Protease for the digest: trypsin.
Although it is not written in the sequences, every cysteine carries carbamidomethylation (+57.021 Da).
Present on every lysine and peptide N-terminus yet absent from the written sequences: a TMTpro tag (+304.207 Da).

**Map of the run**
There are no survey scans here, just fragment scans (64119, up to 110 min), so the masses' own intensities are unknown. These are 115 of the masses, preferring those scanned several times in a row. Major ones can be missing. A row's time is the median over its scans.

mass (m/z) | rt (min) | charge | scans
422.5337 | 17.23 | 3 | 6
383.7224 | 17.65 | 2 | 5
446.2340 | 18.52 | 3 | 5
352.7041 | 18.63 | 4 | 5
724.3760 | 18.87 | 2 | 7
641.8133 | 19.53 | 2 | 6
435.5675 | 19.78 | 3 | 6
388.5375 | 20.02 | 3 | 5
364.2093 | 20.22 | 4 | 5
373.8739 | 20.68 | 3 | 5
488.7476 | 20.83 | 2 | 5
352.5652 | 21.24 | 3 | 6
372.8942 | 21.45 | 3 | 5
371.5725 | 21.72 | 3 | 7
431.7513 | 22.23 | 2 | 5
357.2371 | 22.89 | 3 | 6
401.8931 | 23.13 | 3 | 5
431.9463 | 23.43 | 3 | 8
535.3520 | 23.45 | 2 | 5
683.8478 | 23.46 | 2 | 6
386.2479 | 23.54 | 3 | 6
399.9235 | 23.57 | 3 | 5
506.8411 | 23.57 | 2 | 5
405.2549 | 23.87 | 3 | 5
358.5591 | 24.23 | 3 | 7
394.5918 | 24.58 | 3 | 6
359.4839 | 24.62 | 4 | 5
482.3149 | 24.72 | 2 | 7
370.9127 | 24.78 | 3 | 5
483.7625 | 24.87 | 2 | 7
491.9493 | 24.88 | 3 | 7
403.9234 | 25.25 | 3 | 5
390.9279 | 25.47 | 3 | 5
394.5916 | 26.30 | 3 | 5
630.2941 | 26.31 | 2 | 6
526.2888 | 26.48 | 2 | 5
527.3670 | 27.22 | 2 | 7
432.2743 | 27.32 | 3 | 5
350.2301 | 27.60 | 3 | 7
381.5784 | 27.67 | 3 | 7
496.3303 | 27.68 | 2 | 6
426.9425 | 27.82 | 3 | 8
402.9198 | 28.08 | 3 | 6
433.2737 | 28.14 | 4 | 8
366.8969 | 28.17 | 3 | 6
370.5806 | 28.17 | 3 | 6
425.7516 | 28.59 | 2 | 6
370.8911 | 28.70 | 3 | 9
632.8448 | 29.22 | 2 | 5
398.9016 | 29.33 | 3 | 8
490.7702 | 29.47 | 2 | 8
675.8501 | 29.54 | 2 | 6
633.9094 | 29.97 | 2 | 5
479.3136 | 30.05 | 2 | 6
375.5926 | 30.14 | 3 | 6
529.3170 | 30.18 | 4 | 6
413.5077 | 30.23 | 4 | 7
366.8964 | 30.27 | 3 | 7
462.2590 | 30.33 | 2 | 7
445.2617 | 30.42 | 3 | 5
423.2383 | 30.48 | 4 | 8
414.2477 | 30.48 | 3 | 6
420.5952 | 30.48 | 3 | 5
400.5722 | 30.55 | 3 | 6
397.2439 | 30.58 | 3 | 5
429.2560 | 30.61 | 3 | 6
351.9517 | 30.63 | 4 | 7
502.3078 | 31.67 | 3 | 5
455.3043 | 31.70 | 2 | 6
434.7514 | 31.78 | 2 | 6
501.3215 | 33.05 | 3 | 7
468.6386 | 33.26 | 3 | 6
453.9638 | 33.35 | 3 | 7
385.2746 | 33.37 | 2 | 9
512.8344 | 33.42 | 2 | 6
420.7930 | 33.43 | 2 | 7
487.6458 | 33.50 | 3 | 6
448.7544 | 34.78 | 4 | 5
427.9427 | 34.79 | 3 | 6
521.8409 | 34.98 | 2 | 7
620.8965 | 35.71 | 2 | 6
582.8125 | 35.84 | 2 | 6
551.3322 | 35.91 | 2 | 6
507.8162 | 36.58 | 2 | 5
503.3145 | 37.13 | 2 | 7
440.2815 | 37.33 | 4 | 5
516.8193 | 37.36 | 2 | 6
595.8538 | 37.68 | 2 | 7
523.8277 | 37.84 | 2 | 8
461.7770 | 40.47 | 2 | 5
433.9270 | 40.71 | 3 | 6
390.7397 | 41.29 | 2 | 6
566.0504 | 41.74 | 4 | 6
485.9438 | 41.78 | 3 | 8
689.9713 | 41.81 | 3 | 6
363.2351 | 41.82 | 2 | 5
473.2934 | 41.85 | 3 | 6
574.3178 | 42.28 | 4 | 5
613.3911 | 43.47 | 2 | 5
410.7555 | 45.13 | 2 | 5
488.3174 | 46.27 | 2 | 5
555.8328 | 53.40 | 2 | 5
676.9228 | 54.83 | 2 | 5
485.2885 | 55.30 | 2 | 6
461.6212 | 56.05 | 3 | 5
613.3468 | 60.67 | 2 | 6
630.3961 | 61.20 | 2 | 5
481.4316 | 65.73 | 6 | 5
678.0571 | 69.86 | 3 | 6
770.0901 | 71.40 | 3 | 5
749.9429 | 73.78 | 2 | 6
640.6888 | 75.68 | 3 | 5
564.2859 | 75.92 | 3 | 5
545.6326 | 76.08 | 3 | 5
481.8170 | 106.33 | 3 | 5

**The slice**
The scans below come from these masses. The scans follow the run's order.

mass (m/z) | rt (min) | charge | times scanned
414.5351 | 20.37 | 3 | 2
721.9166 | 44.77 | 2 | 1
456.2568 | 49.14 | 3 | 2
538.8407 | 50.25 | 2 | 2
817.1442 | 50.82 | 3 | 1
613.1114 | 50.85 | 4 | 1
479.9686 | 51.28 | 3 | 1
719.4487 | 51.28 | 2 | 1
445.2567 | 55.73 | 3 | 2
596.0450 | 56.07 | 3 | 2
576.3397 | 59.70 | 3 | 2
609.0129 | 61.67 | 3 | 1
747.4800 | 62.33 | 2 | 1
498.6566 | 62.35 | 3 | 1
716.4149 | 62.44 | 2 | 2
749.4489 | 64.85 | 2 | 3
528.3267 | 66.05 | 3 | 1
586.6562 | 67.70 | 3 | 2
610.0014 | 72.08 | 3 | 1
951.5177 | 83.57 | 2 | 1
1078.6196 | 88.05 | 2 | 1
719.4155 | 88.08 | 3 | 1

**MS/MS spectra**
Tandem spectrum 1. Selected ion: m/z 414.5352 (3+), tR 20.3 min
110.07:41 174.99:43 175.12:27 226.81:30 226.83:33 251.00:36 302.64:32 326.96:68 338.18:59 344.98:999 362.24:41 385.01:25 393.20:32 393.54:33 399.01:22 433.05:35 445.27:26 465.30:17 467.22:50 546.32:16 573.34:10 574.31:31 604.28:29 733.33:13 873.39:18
Proposed sequence: GM[+15.9949]EHEYR
Assignment confidence: secure
Runners-up: -
Fragment assignments:
mz,ion
338.18,y(2)
467.22,y(3)
362.24,b(1)
110.07,immonium H
393.54,precursor-64^3+i
302.64,y(4)^2
393.20,precursor-64^3
574.31,b(3)-64
604.28,y(4)
175.12,y(1)
445.27,b(2)-64
733.33,y(5)

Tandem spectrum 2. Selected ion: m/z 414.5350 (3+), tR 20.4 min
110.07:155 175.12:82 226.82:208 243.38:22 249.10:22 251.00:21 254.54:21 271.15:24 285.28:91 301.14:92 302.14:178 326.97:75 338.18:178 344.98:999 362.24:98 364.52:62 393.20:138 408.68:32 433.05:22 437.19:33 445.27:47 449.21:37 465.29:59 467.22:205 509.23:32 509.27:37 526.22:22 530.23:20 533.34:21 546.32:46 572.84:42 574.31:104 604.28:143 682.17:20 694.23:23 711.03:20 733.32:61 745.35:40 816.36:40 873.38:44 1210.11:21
Same precursor as scan 1 and at about the same time. Recurring here: scan 1's b(1), y(1), y(2), y(3), y(4) and y(5).
Proposed sequence: GM[+15.9949]EHEYR
Assignment confidence: secure
Runners-up: -
Fragment assignments:
mz,ion
467.22,y(3)
338.18,y(2)
110.07,immonium H
604.28,y(4)
393.20,precursor-64^3
574.31,b(3)-64
362.24,b(1)
175.12,y(1)
733.32,y(5)
445.27,b(2)-64
816.36,y(6)-64
449.21,y(3)-18
509.27,b(2)

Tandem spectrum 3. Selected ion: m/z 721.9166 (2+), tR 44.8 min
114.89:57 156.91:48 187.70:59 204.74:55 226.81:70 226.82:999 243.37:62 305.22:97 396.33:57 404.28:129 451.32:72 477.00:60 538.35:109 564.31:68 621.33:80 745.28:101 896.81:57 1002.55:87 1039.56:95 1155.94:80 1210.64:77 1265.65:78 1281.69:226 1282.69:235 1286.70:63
Proposed sequence: VCGVANSK
Assignment confidence: secure
Runners-up: -
Fragment assignments:
mz,ion
404.28,b(1)
538.35,y(2)
305.22,intact tag
1039.56,y(7)
621.33,b(3)
451.32,y(1)
564.31,b(2)

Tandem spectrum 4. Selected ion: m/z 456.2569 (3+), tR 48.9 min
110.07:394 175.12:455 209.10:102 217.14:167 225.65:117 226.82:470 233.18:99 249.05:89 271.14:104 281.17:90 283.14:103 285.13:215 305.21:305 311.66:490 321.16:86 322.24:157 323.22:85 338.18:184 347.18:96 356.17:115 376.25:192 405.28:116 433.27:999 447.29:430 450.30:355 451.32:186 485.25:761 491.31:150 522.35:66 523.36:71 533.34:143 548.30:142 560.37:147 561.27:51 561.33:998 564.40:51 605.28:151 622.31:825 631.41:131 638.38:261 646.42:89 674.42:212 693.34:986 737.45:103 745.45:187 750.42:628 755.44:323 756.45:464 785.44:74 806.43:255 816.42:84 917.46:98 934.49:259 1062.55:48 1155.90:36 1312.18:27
Proposed sequence: QQLAHFYR
Assignment confidence: secure
Runners-up: -
Fragment assignments:
mz,ion
433.27,b(1)
561.33,b(2)
693.34,y(5)
622.31,y(4)
485.25,y(3)
311.66,y(4)^2
175.12,y(1)
110.07,immonium H
305.21,intact tag
934.49,y(7)
806.43,y(6)
285.13,internal HF
674.42,b(3)
745.45,b(4)
338.18,y(2)
605.28,y(4)-17
533.34,a(2)
405.28,a(1)
356.17,internal AHF
209.10,internal AH
917.46,y(7)-17
347.18,y(5)^2
646.42,a(3)
321.16,y(2)-17

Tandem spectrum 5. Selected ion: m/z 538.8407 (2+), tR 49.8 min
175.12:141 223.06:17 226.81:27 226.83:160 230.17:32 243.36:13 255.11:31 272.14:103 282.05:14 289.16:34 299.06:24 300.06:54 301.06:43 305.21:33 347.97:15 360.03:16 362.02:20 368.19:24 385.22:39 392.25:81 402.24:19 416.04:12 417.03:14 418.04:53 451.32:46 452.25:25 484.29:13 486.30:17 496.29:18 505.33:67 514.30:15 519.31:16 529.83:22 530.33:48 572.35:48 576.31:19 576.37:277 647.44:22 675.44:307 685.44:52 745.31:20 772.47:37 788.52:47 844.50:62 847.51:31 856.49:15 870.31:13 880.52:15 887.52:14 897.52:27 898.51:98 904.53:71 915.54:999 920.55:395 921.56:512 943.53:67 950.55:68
Proposed sequence: SIAVINR
Assignment confidence: secure
Runners-up: -
Fragment assignments:
mz,ion
675.44,b(4)
576.37,b(3)
175.12,y(1)
272.14,y(2)-17
392.25,b(1)
505.33,b(2)
685.44,y(6)
572.35,y(5)
530.33,precursor-17^2
788.52,b(5)
385.22,y(3)-17
289.16,y(2)
305.21,intact tag
647.44,a(4)
529.83,precursor-18^2
402.24,y(3)
484.29,y(4)-17

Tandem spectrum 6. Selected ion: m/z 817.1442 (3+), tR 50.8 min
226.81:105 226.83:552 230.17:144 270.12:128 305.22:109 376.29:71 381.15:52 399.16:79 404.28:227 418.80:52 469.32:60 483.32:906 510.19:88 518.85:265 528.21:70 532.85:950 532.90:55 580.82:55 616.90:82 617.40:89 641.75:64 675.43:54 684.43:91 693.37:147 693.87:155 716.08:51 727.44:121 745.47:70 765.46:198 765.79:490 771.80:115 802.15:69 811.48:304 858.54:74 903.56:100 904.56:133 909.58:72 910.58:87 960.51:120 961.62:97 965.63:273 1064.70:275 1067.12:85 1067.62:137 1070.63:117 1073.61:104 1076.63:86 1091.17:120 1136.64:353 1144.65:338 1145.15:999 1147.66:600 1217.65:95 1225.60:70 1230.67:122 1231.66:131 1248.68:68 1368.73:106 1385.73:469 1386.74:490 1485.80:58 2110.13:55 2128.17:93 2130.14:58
Proposed sequence: VKEVPAGSLKEENH
Assignment confidence: secure
Runners-up: -
Fragment assignments:
mz,ion
532.85,b(4)^2
483.32,b(3)^2
1386.74,y(10)+i
1385.73,y(10)
811.48,precursor-17^3
1064.70,b(4)
965.63,b(3)
404.28,b(1)
693.87,y(10)^2+i
693.37,y(10)^2
270.12,y(2)
960.51,y(5)
305.22,intact tag
1368.73,y(10)-17
961.62,b(10)^2
1217.65,y(8)
617.40,b(6)^2+i
510.19,y(4)-18
616.90,b(6)^2
399.16,y(3)
858.54,internal PAGSLK
376.29,a(1)
745.47,b(9)^2
528.21,y(4)
580.82,y(7)^2
675.43,internal LKE
418.80,b(2)^2
381.15,y(3)-18

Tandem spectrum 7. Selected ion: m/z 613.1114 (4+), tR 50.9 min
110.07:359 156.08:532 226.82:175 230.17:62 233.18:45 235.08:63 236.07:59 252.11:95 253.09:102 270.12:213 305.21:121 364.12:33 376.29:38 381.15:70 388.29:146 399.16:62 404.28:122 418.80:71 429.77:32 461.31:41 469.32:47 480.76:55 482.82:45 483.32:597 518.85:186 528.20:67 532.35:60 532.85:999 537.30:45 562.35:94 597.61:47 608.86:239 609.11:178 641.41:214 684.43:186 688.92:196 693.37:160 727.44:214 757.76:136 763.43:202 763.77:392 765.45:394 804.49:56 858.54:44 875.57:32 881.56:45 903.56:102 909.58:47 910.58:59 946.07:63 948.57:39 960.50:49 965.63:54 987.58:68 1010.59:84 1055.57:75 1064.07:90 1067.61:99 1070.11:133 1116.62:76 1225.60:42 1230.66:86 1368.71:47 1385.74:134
The same neutral mass as scan 6, in a different charge state and at about the same time. Recurring here: scan 6's b(3), b(3)^2, b(4)^2, y(2), y(3), y(4), y(10) and y(10)^2.
Proposed sequence: VKEVPAGSLKEENH
Assignment confidence: secure
Runners-up: -
Fragment assignments:
mz,ion
532.85,b(4)^2
483.32,b(3)^2
156.08,y(1)
110.07,immonium H
608.86,precursor-17^4
727.44,b(12)^3
641.41,b(10)^3
270.12,y(2)
688.92,b(8)^2
684.43,b(11)^3
609.11,precursor-17^4+i
693.37,y(10)^2
1385.74,y(10)
404.28,b(1)
305.21,intact tag
253.09,y(2)-17
252.11,y(2)-18
562.35,internal KE
418.80,b(2)^2
381.15,y(3)-18
528.20,y(4)
399.16,y(3)
480.76,y(5)^2
965.63,b(3)
1368.71,y(10)-17
537.30,y(6)^2
858.54,internal PAGSLK
376.29,a(1)

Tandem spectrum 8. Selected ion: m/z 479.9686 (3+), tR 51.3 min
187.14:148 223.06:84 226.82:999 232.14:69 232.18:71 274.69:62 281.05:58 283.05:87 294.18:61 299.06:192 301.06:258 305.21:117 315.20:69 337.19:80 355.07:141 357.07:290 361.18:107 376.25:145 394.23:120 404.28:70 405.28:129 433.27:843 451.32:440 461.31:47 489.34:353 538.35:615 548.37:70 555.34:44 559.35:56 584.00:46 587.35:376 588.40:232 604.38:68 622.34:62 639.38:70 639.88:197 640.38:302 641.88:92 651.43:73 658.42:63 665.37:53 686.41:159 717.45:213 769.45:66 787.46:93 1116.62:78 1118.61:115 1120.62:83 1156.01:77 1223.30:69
Proposed sequence: QPGVTISK
Assignment confidence: secure
Runners-up: -
Fragment assignments:
mz,ion
433.27,b(1)
538.35,y(2)
451.32,y(1)
587.35,b(3)
686.41,b(4)
405.28,a(1)
305.21,intact tag
787.46,b(5)
651.43,y(3)
769.45,b(5)-18
658.42,a(4)
559.35,a(3)

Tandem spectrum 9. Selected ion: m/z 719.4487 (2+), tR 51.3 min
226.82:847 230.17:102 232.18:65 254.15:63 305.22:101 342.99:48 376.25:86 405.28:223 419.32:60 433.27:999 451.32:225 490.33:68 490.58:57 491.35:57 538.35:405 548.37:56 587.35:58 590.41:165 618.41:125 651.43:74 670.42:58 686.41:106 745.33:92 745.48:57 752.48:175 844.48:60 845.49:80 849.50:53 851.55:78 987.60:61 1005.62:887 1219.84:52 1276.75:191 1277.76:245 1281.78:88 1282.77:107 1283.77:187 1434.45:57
The same neutral mass as scan 8, at another charge and at about the same time. The peaks in common include that scan's b(1), b(3), b(4), y(1), y(2) and y(3).
Proposed sequence: QPGVTISK
Assignment confidence: secure
Runners-up: -
Fragment assignments:
mz,ion
433.27,b(1)
1005.62,y(7)
538.35,y(2)
451.32,y(1)
405.28,a(1)
752.48,y(4)
686.41,b(4)
305.22,intact tag
851.55,y(5)
651.43,y(3)
254.15,internal PGV
587.35,b(3)

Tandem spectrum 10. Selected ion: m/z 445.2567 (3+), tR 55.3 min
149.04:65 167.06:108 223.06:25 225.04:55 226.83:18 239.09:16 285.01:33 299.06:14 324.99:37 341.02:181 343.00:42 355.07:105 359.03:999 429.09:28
Proposed sequence: GIHVDIGYR
Assignment confidence: uncertain
Runners-up: -
Fragment assignments: no assignments

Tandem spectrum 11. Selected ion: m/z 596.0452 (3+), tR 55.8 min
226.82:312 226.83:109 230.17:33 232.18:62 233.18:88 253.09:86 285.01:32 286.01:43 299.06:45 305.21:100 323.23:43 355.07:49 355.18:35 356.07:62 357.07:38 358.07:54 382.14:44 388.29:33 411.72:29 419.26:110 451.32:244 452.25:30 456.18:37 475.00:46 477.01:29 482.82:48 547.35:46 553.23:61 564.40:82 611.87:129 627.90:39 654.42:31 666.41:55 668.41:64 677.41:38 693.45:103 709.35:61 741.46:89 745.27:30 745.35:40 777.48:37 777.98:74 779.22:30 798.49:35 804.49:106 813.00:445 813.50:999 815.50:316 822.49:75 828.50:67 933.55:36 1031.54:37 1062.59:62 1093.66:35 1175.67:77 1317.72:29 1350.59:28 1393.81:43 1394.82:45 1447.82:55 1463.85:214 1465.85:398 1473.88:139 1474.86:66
Proposed sequence: NLKEEIK
Assignment confidence: secure
Runners-up: -
Fragment assignments:
mz,ion
451.32,y(1)
611.87,b(5)^2
419.26,b(1)
693.45,y(3)
305.21,intact tag
564.40,y(2)
822.49,y(4)
668.41,b(6)^2
482.82,b(3)^2
547.35,b(4)^2
627.90,y(5)^2

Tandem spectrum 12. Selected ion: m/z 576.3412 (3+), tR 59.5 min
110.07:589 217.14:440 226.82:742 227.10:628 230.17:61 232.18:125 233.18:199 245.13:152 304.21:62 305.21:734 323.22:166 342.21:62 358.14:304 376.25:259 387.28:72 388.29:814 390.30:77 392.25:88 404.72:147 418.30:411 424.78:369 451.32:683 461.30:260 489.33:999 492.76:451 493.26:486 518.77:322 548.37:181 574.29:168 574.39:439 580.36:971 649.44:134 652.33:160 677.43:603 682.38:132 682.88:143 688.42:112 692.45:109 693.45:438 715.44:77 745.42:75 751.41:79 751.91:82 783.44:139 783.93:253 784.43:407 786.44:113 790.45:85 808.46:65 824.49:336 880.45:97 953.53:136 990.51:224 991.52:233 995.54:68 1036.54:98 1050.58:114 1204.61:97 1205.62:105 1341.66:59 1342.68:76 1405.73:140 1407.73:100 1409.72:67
Proposed sequence: unassigned

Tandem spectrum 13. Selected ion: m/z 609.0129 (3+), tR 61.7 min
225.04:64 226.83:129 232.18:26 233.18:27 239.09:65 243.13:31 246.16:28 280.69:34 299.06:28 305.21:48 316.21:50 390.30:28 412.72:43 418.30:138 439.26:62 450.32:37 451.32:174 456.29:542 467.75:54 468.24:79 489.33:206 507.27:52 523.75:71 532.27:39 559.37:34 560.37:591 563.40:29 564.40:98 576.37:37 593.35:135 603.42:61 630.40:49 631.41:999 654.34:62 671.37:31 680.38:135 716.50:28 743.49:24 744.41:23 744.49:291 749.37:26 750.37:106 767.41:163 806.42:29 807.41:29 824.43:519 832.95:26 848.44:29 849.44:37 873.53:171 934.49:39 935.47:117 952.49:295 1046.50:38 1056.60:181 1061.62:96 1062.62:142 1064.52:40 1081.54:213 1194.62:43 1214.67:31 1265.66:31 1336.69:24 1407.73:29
Proposed sequence: LAAALEQGSSHPLAR
Assignment confidence: secure
Runners-up: -
Fragment assignments:
mz,ion
631.41,b(4)
560.37,b(3)
456.29,y(4)
824.43,y(8)
952.49,y(9)
744.49,b(5)
1081.54,y(10)
489.33,b(2)
873.53,b(6)
767.41,y(7)
418.30,b(1)
680.38,y(6)
593.35,y(5)
935.47,y(9)-17
468.24,y(9)-17^2
439.26,y(4)-17
603.42,a(4)
467.75,y(9)-18^2
305.21,intact tag
1194.62,y(11)
412.72,y(8)^2
1064.52,y(10)-17
532.27,y(10)-18^2
934.49,y(9)-18
1265.66,y(12)
243.13,internal LE
1214.67,b(10)-18
1407.73,y(14)
807.41,y(8)-17
806.42,y(8)-18
716.50,a(5)
246.16,y(2)
390.30,a(1)
1336.69,y(13)

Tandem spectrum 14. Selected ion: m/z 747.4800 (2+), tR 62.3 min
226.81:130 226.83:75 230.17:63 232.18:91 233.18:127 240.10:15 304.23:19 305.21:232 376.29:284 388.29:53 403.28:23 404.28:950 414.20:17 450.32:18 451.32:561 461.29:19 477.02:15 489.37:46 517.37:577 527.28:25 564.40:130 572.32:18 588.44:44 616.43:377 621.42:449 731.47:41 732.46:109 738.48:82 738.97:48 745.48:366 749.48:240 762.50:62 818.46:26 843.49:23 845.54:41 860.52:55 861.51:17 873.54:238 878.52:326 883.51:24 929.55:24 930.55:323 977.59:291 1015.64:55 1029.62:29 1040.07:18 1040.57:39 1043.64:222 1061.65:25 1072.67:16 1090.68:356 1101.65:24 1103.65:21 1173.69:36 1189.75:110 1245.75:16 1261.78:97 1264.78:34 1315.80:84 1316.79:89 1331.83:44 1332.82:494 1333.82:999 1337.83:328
Proposed sequence: VIVEQGIK
Assignment confidence: secure
Runners-up: -
Fragment assignments:
mz,ion
404.28,b(1)
517.37,b(2)
451.32,y(1)
621.42,y(3)
616.43,b(3)
745.48,b(4)
1090.68,y(7)
878.52,y(5)
930.55,b(6)
977.59,y(6)
376.29,a(1)
749.48,y(4)
873.54,b(5)
305.21,intact tag
1043.64,b(7)
564.40,y(2)
732.46,y(4)-17
738.48,precursor-18^2
860.52,y(5)-18
1015.64,a(7)
738.97,precursor-17^2
489.37,a(2)
588.44,a(3)
731.47,y(4)-18
845.54,a(5)
414.20,internal VEQG
1072.67,y(7)-18

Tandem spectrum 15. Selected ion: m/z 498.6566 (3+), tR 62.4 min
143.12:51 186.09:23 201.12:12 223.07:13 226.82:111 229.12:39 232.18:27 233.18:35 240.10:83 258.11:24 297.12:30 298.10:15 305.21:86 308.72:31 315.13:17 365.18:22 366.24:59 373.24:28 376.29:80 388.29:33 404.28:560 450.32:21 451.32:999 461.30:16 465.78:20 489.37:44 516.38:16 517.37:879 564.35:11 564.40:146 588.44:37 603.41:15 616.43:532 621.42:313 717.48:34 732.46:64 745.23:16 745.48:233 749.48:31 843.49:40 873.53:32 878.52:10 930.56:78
Same neutral mass as scan 14, in a different charge state and at about the same time. The peaks in common include scan 14's b(4), b(5), b(6), y(1), y(2), y(3), y(4) and y(5).
Proposed sequence: VIVEQGIK
Assignment confidence: secure
Runners-up: -
Fragment assignments:
mz,ion
451.32,y(1)
517.37,b(2)
404.28,b(1)
616.43,b(3)
621.42,y(3)
745.48,b(4)
564.40,y(2)
305.21,intact tag
240.10,internal EQ-18
376.29,a(1)
930.56,b(6)
732.46,y(4)-17
489.37,a(2)
229.12,internal VE
588.44,a(3)
717.48,a(4)
873.53,b(5)
749.48,y(4)
297.12,internal EQG-18
258.11,internal EQ
186.09,internal QG
315.13,internal EQG
603.41,y(3)-18
201.12,internal VE-28
878.52,y(5)

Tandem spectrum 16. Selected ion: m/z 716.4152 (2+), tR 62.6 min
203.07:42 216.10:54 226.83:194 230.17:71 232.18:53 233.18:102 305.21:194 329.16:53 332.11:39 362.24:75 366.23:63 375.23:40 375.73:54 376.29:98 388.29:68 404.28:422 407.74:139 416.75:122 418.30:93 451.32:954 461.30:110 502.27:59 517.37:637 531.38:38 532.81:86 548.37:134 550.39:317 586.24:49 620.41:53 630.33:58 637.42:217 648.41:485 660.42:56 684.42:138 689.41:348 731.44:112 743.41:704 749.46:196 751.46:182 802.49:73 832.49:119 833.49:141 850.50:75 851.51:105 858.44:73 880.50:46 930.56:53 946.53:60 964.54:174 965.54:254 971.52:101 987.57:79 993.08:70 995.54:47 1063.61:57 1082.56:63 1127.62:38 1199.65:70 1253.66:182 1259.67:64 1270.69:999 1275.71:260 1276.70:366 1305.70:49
Proposed sequence: GVLDLQGVNGR
Assignment confidence: secure
Runners-up: -
Fragment assignments:
mz,ion
743.41,y(7)
689.41,b(4)
305.21,intact tag
461.30,b(2)
971.52,y(9)
987.57,b(7)
362.24,b(1)
858.44,y(8)
802.49,b(5)
502.27,y(5)
630.33,y(6)
930.56,b(6)
329.16,y(3)-17
Another precursor seems to contribute: VIMTTNVSDENSVK [z=3] - y(1) 451.32, b(2) 517.37, y(2) 550.39, y(3) 637.42, b(3) 648.41, b(4) 749.46, y(4) 751.46, b(5) 850.50, y(5) 880.50, b(6) 964.54, b(7) 1063.61, y(7) 1082.56

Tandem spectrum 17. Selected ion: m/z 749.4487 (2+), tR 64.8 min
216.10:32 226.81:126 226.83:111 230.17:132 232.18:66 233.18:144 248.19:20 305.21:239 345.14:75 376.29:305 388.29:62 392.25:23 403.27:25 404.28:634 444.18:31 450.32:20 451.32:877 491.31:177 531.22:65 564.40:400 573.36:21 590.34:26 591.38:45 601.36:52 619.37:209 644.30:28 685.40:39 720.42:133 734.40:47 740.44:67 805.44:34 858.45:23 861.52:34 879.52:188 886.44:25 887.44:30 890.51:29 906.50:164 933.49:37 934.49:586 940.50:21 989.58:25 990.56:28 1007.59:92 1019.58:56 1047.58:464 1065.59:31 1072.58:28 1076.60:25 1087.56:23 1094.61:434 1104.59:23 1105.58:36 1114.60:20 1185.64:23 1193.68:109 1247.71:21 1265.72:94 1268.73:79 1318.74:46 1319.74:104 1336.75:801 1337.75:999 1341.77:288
Proposed sequence: VSQEWIK
Assignment confidence: secure
Runners-up: -
Fragment assignments:
mz,ion
451.32,y(1)
404.28,b(1)
934.49,b(5)
1047.58,b(6)
1094.61,y(6)
564.40,y(2)
376.29,a(1)
305.21,intact tag
619.37,b(3)
879.52,y(4)
491.31,b(2)
906.50,a(5)
1007.59,y(5)
345.14,internal SQE
740.44,precursor-18^2
531.22,internal SQEW
1019.58,a(6)
601.36,b(3)-18
591.38,a(3)
861.52,y(4)-18
216.10,internal SQ
444.18,internal QEW
990.56,y(5)-17
989.58,y(5)-18
1076.60,y(6)-18
Another precursor seems to contribute: SPTGSWVGVNTATPNTVVR [z=3] - b(3) 590.34, y(6) 685.40, b(5) 734.40, y(10) 1072.58

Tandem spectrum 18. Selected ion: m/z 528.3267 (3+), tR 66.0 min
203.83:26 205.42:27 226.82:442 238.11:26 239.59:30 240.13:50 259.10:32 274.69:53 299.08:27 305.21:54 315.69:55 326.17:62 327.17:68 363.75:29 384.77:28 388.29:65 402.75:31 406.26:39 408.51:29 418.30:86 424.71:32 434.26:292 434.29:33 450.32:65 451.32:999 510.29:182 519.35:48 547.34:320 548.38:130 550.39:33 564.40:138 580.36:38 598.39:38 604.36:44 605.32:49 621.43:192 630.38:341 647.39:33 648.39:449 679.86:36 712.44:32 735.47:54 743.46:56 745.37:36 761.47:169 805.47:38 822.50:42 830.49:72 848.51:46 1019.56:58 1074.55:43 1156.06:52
Proposed sequence: EITLSNGLK
Assignment confidence: secure
Runners-up: -
Fragment assignments:
mz,ion
451.32,y(1)
648.39,b(3)
630.38,b(3)-18
547.34,b(2)
434.26,b(1)
621.43,y(3)
761.47,b(4)
564.40,y(2)
830.49,b(5)-18
1019.56,b(7)
743.46,b(4)-18
735.47,y(4)
305.21,intact tag
519.35,a(2)
848.51,b(5)
822.50,y(5)
406.26,a(1)
805.47,y(5)-17
259.10,internal SNG
402.75,y(5)-18^2

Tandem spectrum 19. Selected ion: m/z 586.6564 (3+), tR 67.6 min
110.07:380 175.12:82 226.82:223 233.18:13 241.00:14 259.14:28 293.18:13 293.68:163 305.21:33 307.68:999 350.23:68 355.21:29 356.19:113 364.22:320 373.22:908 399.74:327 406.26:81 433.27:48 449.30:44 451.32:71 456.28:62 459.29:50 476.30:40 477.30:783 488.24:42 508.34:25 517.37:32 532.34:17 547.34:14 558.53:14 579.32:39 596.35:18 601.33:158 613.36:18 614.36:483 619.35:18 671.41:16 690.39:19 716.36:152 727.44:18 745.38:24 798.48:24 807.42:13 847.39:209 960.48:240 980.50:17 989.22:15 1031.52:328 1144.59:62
Proposed sequence: TAHIALMDIDPTR
Assignment confidence: secure
Runners-up: -
Fragment assignments:
mz,ion
307.68,b(3)^2
373.22,y(3)
477.30,b(2)
614.36,b(3)
110.07,immonium H
1031.52,y(9)
399.74,b(5)^2
364.22,b(4)^2
960.48,y(8)
847.39,y(7)
601.33,y(5)
716.36,y(6)
356.19,y(3)-17
175.12,y(1)
406.26,b(1)
456.28,b(6)^2
1144.59,y(10)
459.29,b(2)-18
449.30,a(2)
488.24,y(4)
579.32,b(8)^2
305.21,intact tag
355.21,y(3)-18
259.14,y(2)-17
798.48,b(5)
727.44,b(4)
596.35,b(3)-18

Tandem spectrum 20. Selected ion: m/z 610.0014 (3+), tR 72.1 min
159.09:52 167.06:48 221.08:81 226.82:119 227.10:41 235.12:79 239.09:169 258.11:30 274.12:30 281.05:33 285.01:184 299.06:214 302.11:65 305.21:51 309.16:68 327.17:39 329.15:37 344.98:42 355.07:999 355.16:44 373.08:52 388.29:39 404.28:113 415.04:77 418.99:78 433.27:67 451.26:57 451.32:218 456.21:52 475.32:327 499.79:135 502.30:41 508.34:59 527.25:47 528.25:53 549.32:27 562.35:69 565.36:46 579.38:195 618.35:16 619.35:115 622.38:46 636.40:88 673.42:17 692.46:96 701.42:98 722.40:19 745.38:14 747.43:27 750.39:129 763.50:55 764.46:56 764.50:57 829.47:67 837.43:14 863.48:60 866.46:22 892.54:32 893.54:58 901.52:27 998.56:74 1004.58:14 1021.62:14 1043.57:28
Proposed sequence: QWMLVDENGK
Assignment confidence: probable
Runners-up: -
Fragment assignments:
mz,ion
451.32,y(1)
750.39,b(3)
619.35,b(2)
433.27,b(1)
863.48,b(4)
508.34,y(2)
159.09,immonium W
305.21,intact tag
622.38,y(3)
866.46,y(5)
722.40,a(3)
Another precursor seems to contribute: VAPEQVDWIVPHQANK [z=4] - b(2) 475.32, y(2) 565.36, y(3) 636.40, b(4) 701.42, y(4) 764.46, b(5) 829.47, y(5) 901.52, y(6) 998.56, b(7) 1043.57

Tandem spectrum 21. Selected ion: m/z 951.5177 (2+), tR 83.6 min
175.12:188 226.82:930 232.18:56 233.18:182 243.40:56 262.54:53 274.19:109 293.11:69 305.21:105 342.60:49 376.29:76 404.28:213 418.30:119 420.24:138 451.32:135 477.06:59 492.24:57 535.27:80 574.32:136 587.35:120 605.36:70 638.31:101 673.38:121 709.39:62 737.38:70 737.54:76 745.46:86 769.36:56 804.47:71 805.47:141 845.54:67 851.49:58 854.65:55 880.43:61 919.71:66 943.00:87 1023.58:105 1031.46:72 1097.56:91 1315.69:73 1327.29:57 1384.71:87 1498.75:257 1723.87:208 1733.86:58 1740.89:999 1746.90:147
Proposed sequence: VNSSIFAYEIAEVR
Assignment confidence: secure
Runners-up: -
Fragment assignments:
mz,ion
1498.75,y(13)
404.28,b(1)
175.12,y(1)
805.47,b(5)
587.35,y(5)
274.19,y(2)
305.21,intact tag
1023.58,b(7)
1097.56,y(9)
943.00,precursor-17^2
1384.71,y(12)
376.29,a(1)
1315.69,b(9)
605.36,b(3)

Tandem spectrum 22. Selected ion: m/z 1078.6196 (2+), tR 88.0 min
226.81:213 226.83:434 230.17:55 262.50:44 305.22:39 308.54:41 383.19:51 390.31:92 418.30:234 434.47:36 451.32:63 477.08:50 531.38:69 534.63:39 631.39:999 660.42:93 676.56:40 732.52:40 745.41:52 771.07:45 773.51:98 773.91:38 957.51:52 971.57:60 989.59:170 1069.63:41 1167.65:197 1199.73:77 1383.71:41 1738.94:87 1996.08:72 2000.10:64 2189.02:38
Proposed sequence: IIELSEPIPNDPIVFR
Assignment confidence: probable
Runners-up: -
Fragment assignments:
mz,ion
631.39,y(5)
418.30,b(1)
1167.65,y(10)
989.59,b(6)
773.51,b(4)
660.42,b(3)
390.31,a(1)
1738.94,y(15)
1199.73,b(8)
531.38,b(2)
971.57,b(6)-18
957.51,y(8)
305.22,intact tag

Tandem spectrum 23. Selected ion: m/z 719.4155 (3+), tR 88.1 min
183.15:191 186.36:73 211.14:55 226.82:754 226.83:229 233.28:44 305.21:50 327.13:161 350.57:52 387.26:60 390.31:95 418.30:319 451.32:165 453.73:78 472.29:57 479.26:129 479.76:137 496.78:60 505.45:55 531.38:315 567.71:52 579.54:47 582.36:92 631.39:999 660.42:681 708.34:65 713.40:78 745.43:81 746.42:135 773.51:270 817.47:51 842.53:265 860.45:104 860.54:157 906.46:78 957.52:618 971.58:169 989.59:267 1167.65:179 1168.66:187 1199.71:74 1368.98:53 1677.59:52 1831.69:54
Same neutral mass as scan 22, at another charge and at about the same time. Shared peaks include scan 22's b(2), b(3), b(4), b(6), b(8), y(5), y(8) and y(10).
Proposed sequence: IIELSEPIPNDPIVFR
Assignment confidence: secure
Runners-up: -
Fragment assignments:
mz,ion
631.39,y(5)
660.42,b(3)
957.52,y(8)
418.30,b(1)
531.38,b(2)
773.51,b(4)
989.59,b(6)
842.53,b(5)-18
183.15,internal PI-28
1168.66,y(10)+i
1167.65,y(10)
971.58,b(6)-18
327.13,internal PND
860.54,b(5)
479.76,y(8)^2+i
746.42,y(6)
479.26,y(8)^2
860.45,y(7)
390.31,a(1)
1199.71,b(8)
211.14,internal PI
305.21,intact tag

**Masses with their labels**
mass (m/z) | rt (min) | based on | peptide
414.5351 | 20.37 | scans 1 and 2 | GM[+15.9949]EHEYR
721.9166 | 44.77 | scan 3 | VCGVANSK
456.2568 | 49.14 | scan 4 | QQLAHFYR
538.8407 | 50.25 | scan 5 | SIAVINR
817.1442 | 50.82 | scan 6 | VKEVPAGSLKEENH
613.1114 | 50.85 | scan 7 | VKEVPAGSLKEENH
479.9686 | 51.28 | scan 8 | QPGVTISK
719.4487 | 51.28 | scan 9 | QPGVTISK
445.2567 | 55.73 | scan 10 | GIHVDIGYR (uncertain)
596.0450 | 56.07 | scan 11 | NLKEEIK
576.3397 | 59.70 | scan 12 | unassigned
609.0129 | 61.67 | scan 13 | LAAALEQGSSHPLAR
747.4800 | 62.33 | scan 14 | VIVEQGIK
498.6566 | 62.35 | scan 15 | VIVEQGIK
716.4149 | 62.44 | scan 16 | GVLDLQGVNGR
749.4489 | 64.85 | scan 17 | VSQEWIK
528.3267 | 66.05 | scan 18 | EITLSNGLK
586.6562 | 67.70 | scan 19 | TAHIALMDIDPTR
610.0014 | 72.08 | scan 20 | QWMLVDENGK
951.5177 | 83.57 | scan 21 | VNSSIFAYEIAEVR
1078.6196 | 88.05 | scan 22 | IIELSEPIPNDPIVFR
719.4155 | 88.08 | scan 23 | IIELSEPIPNDPIVFR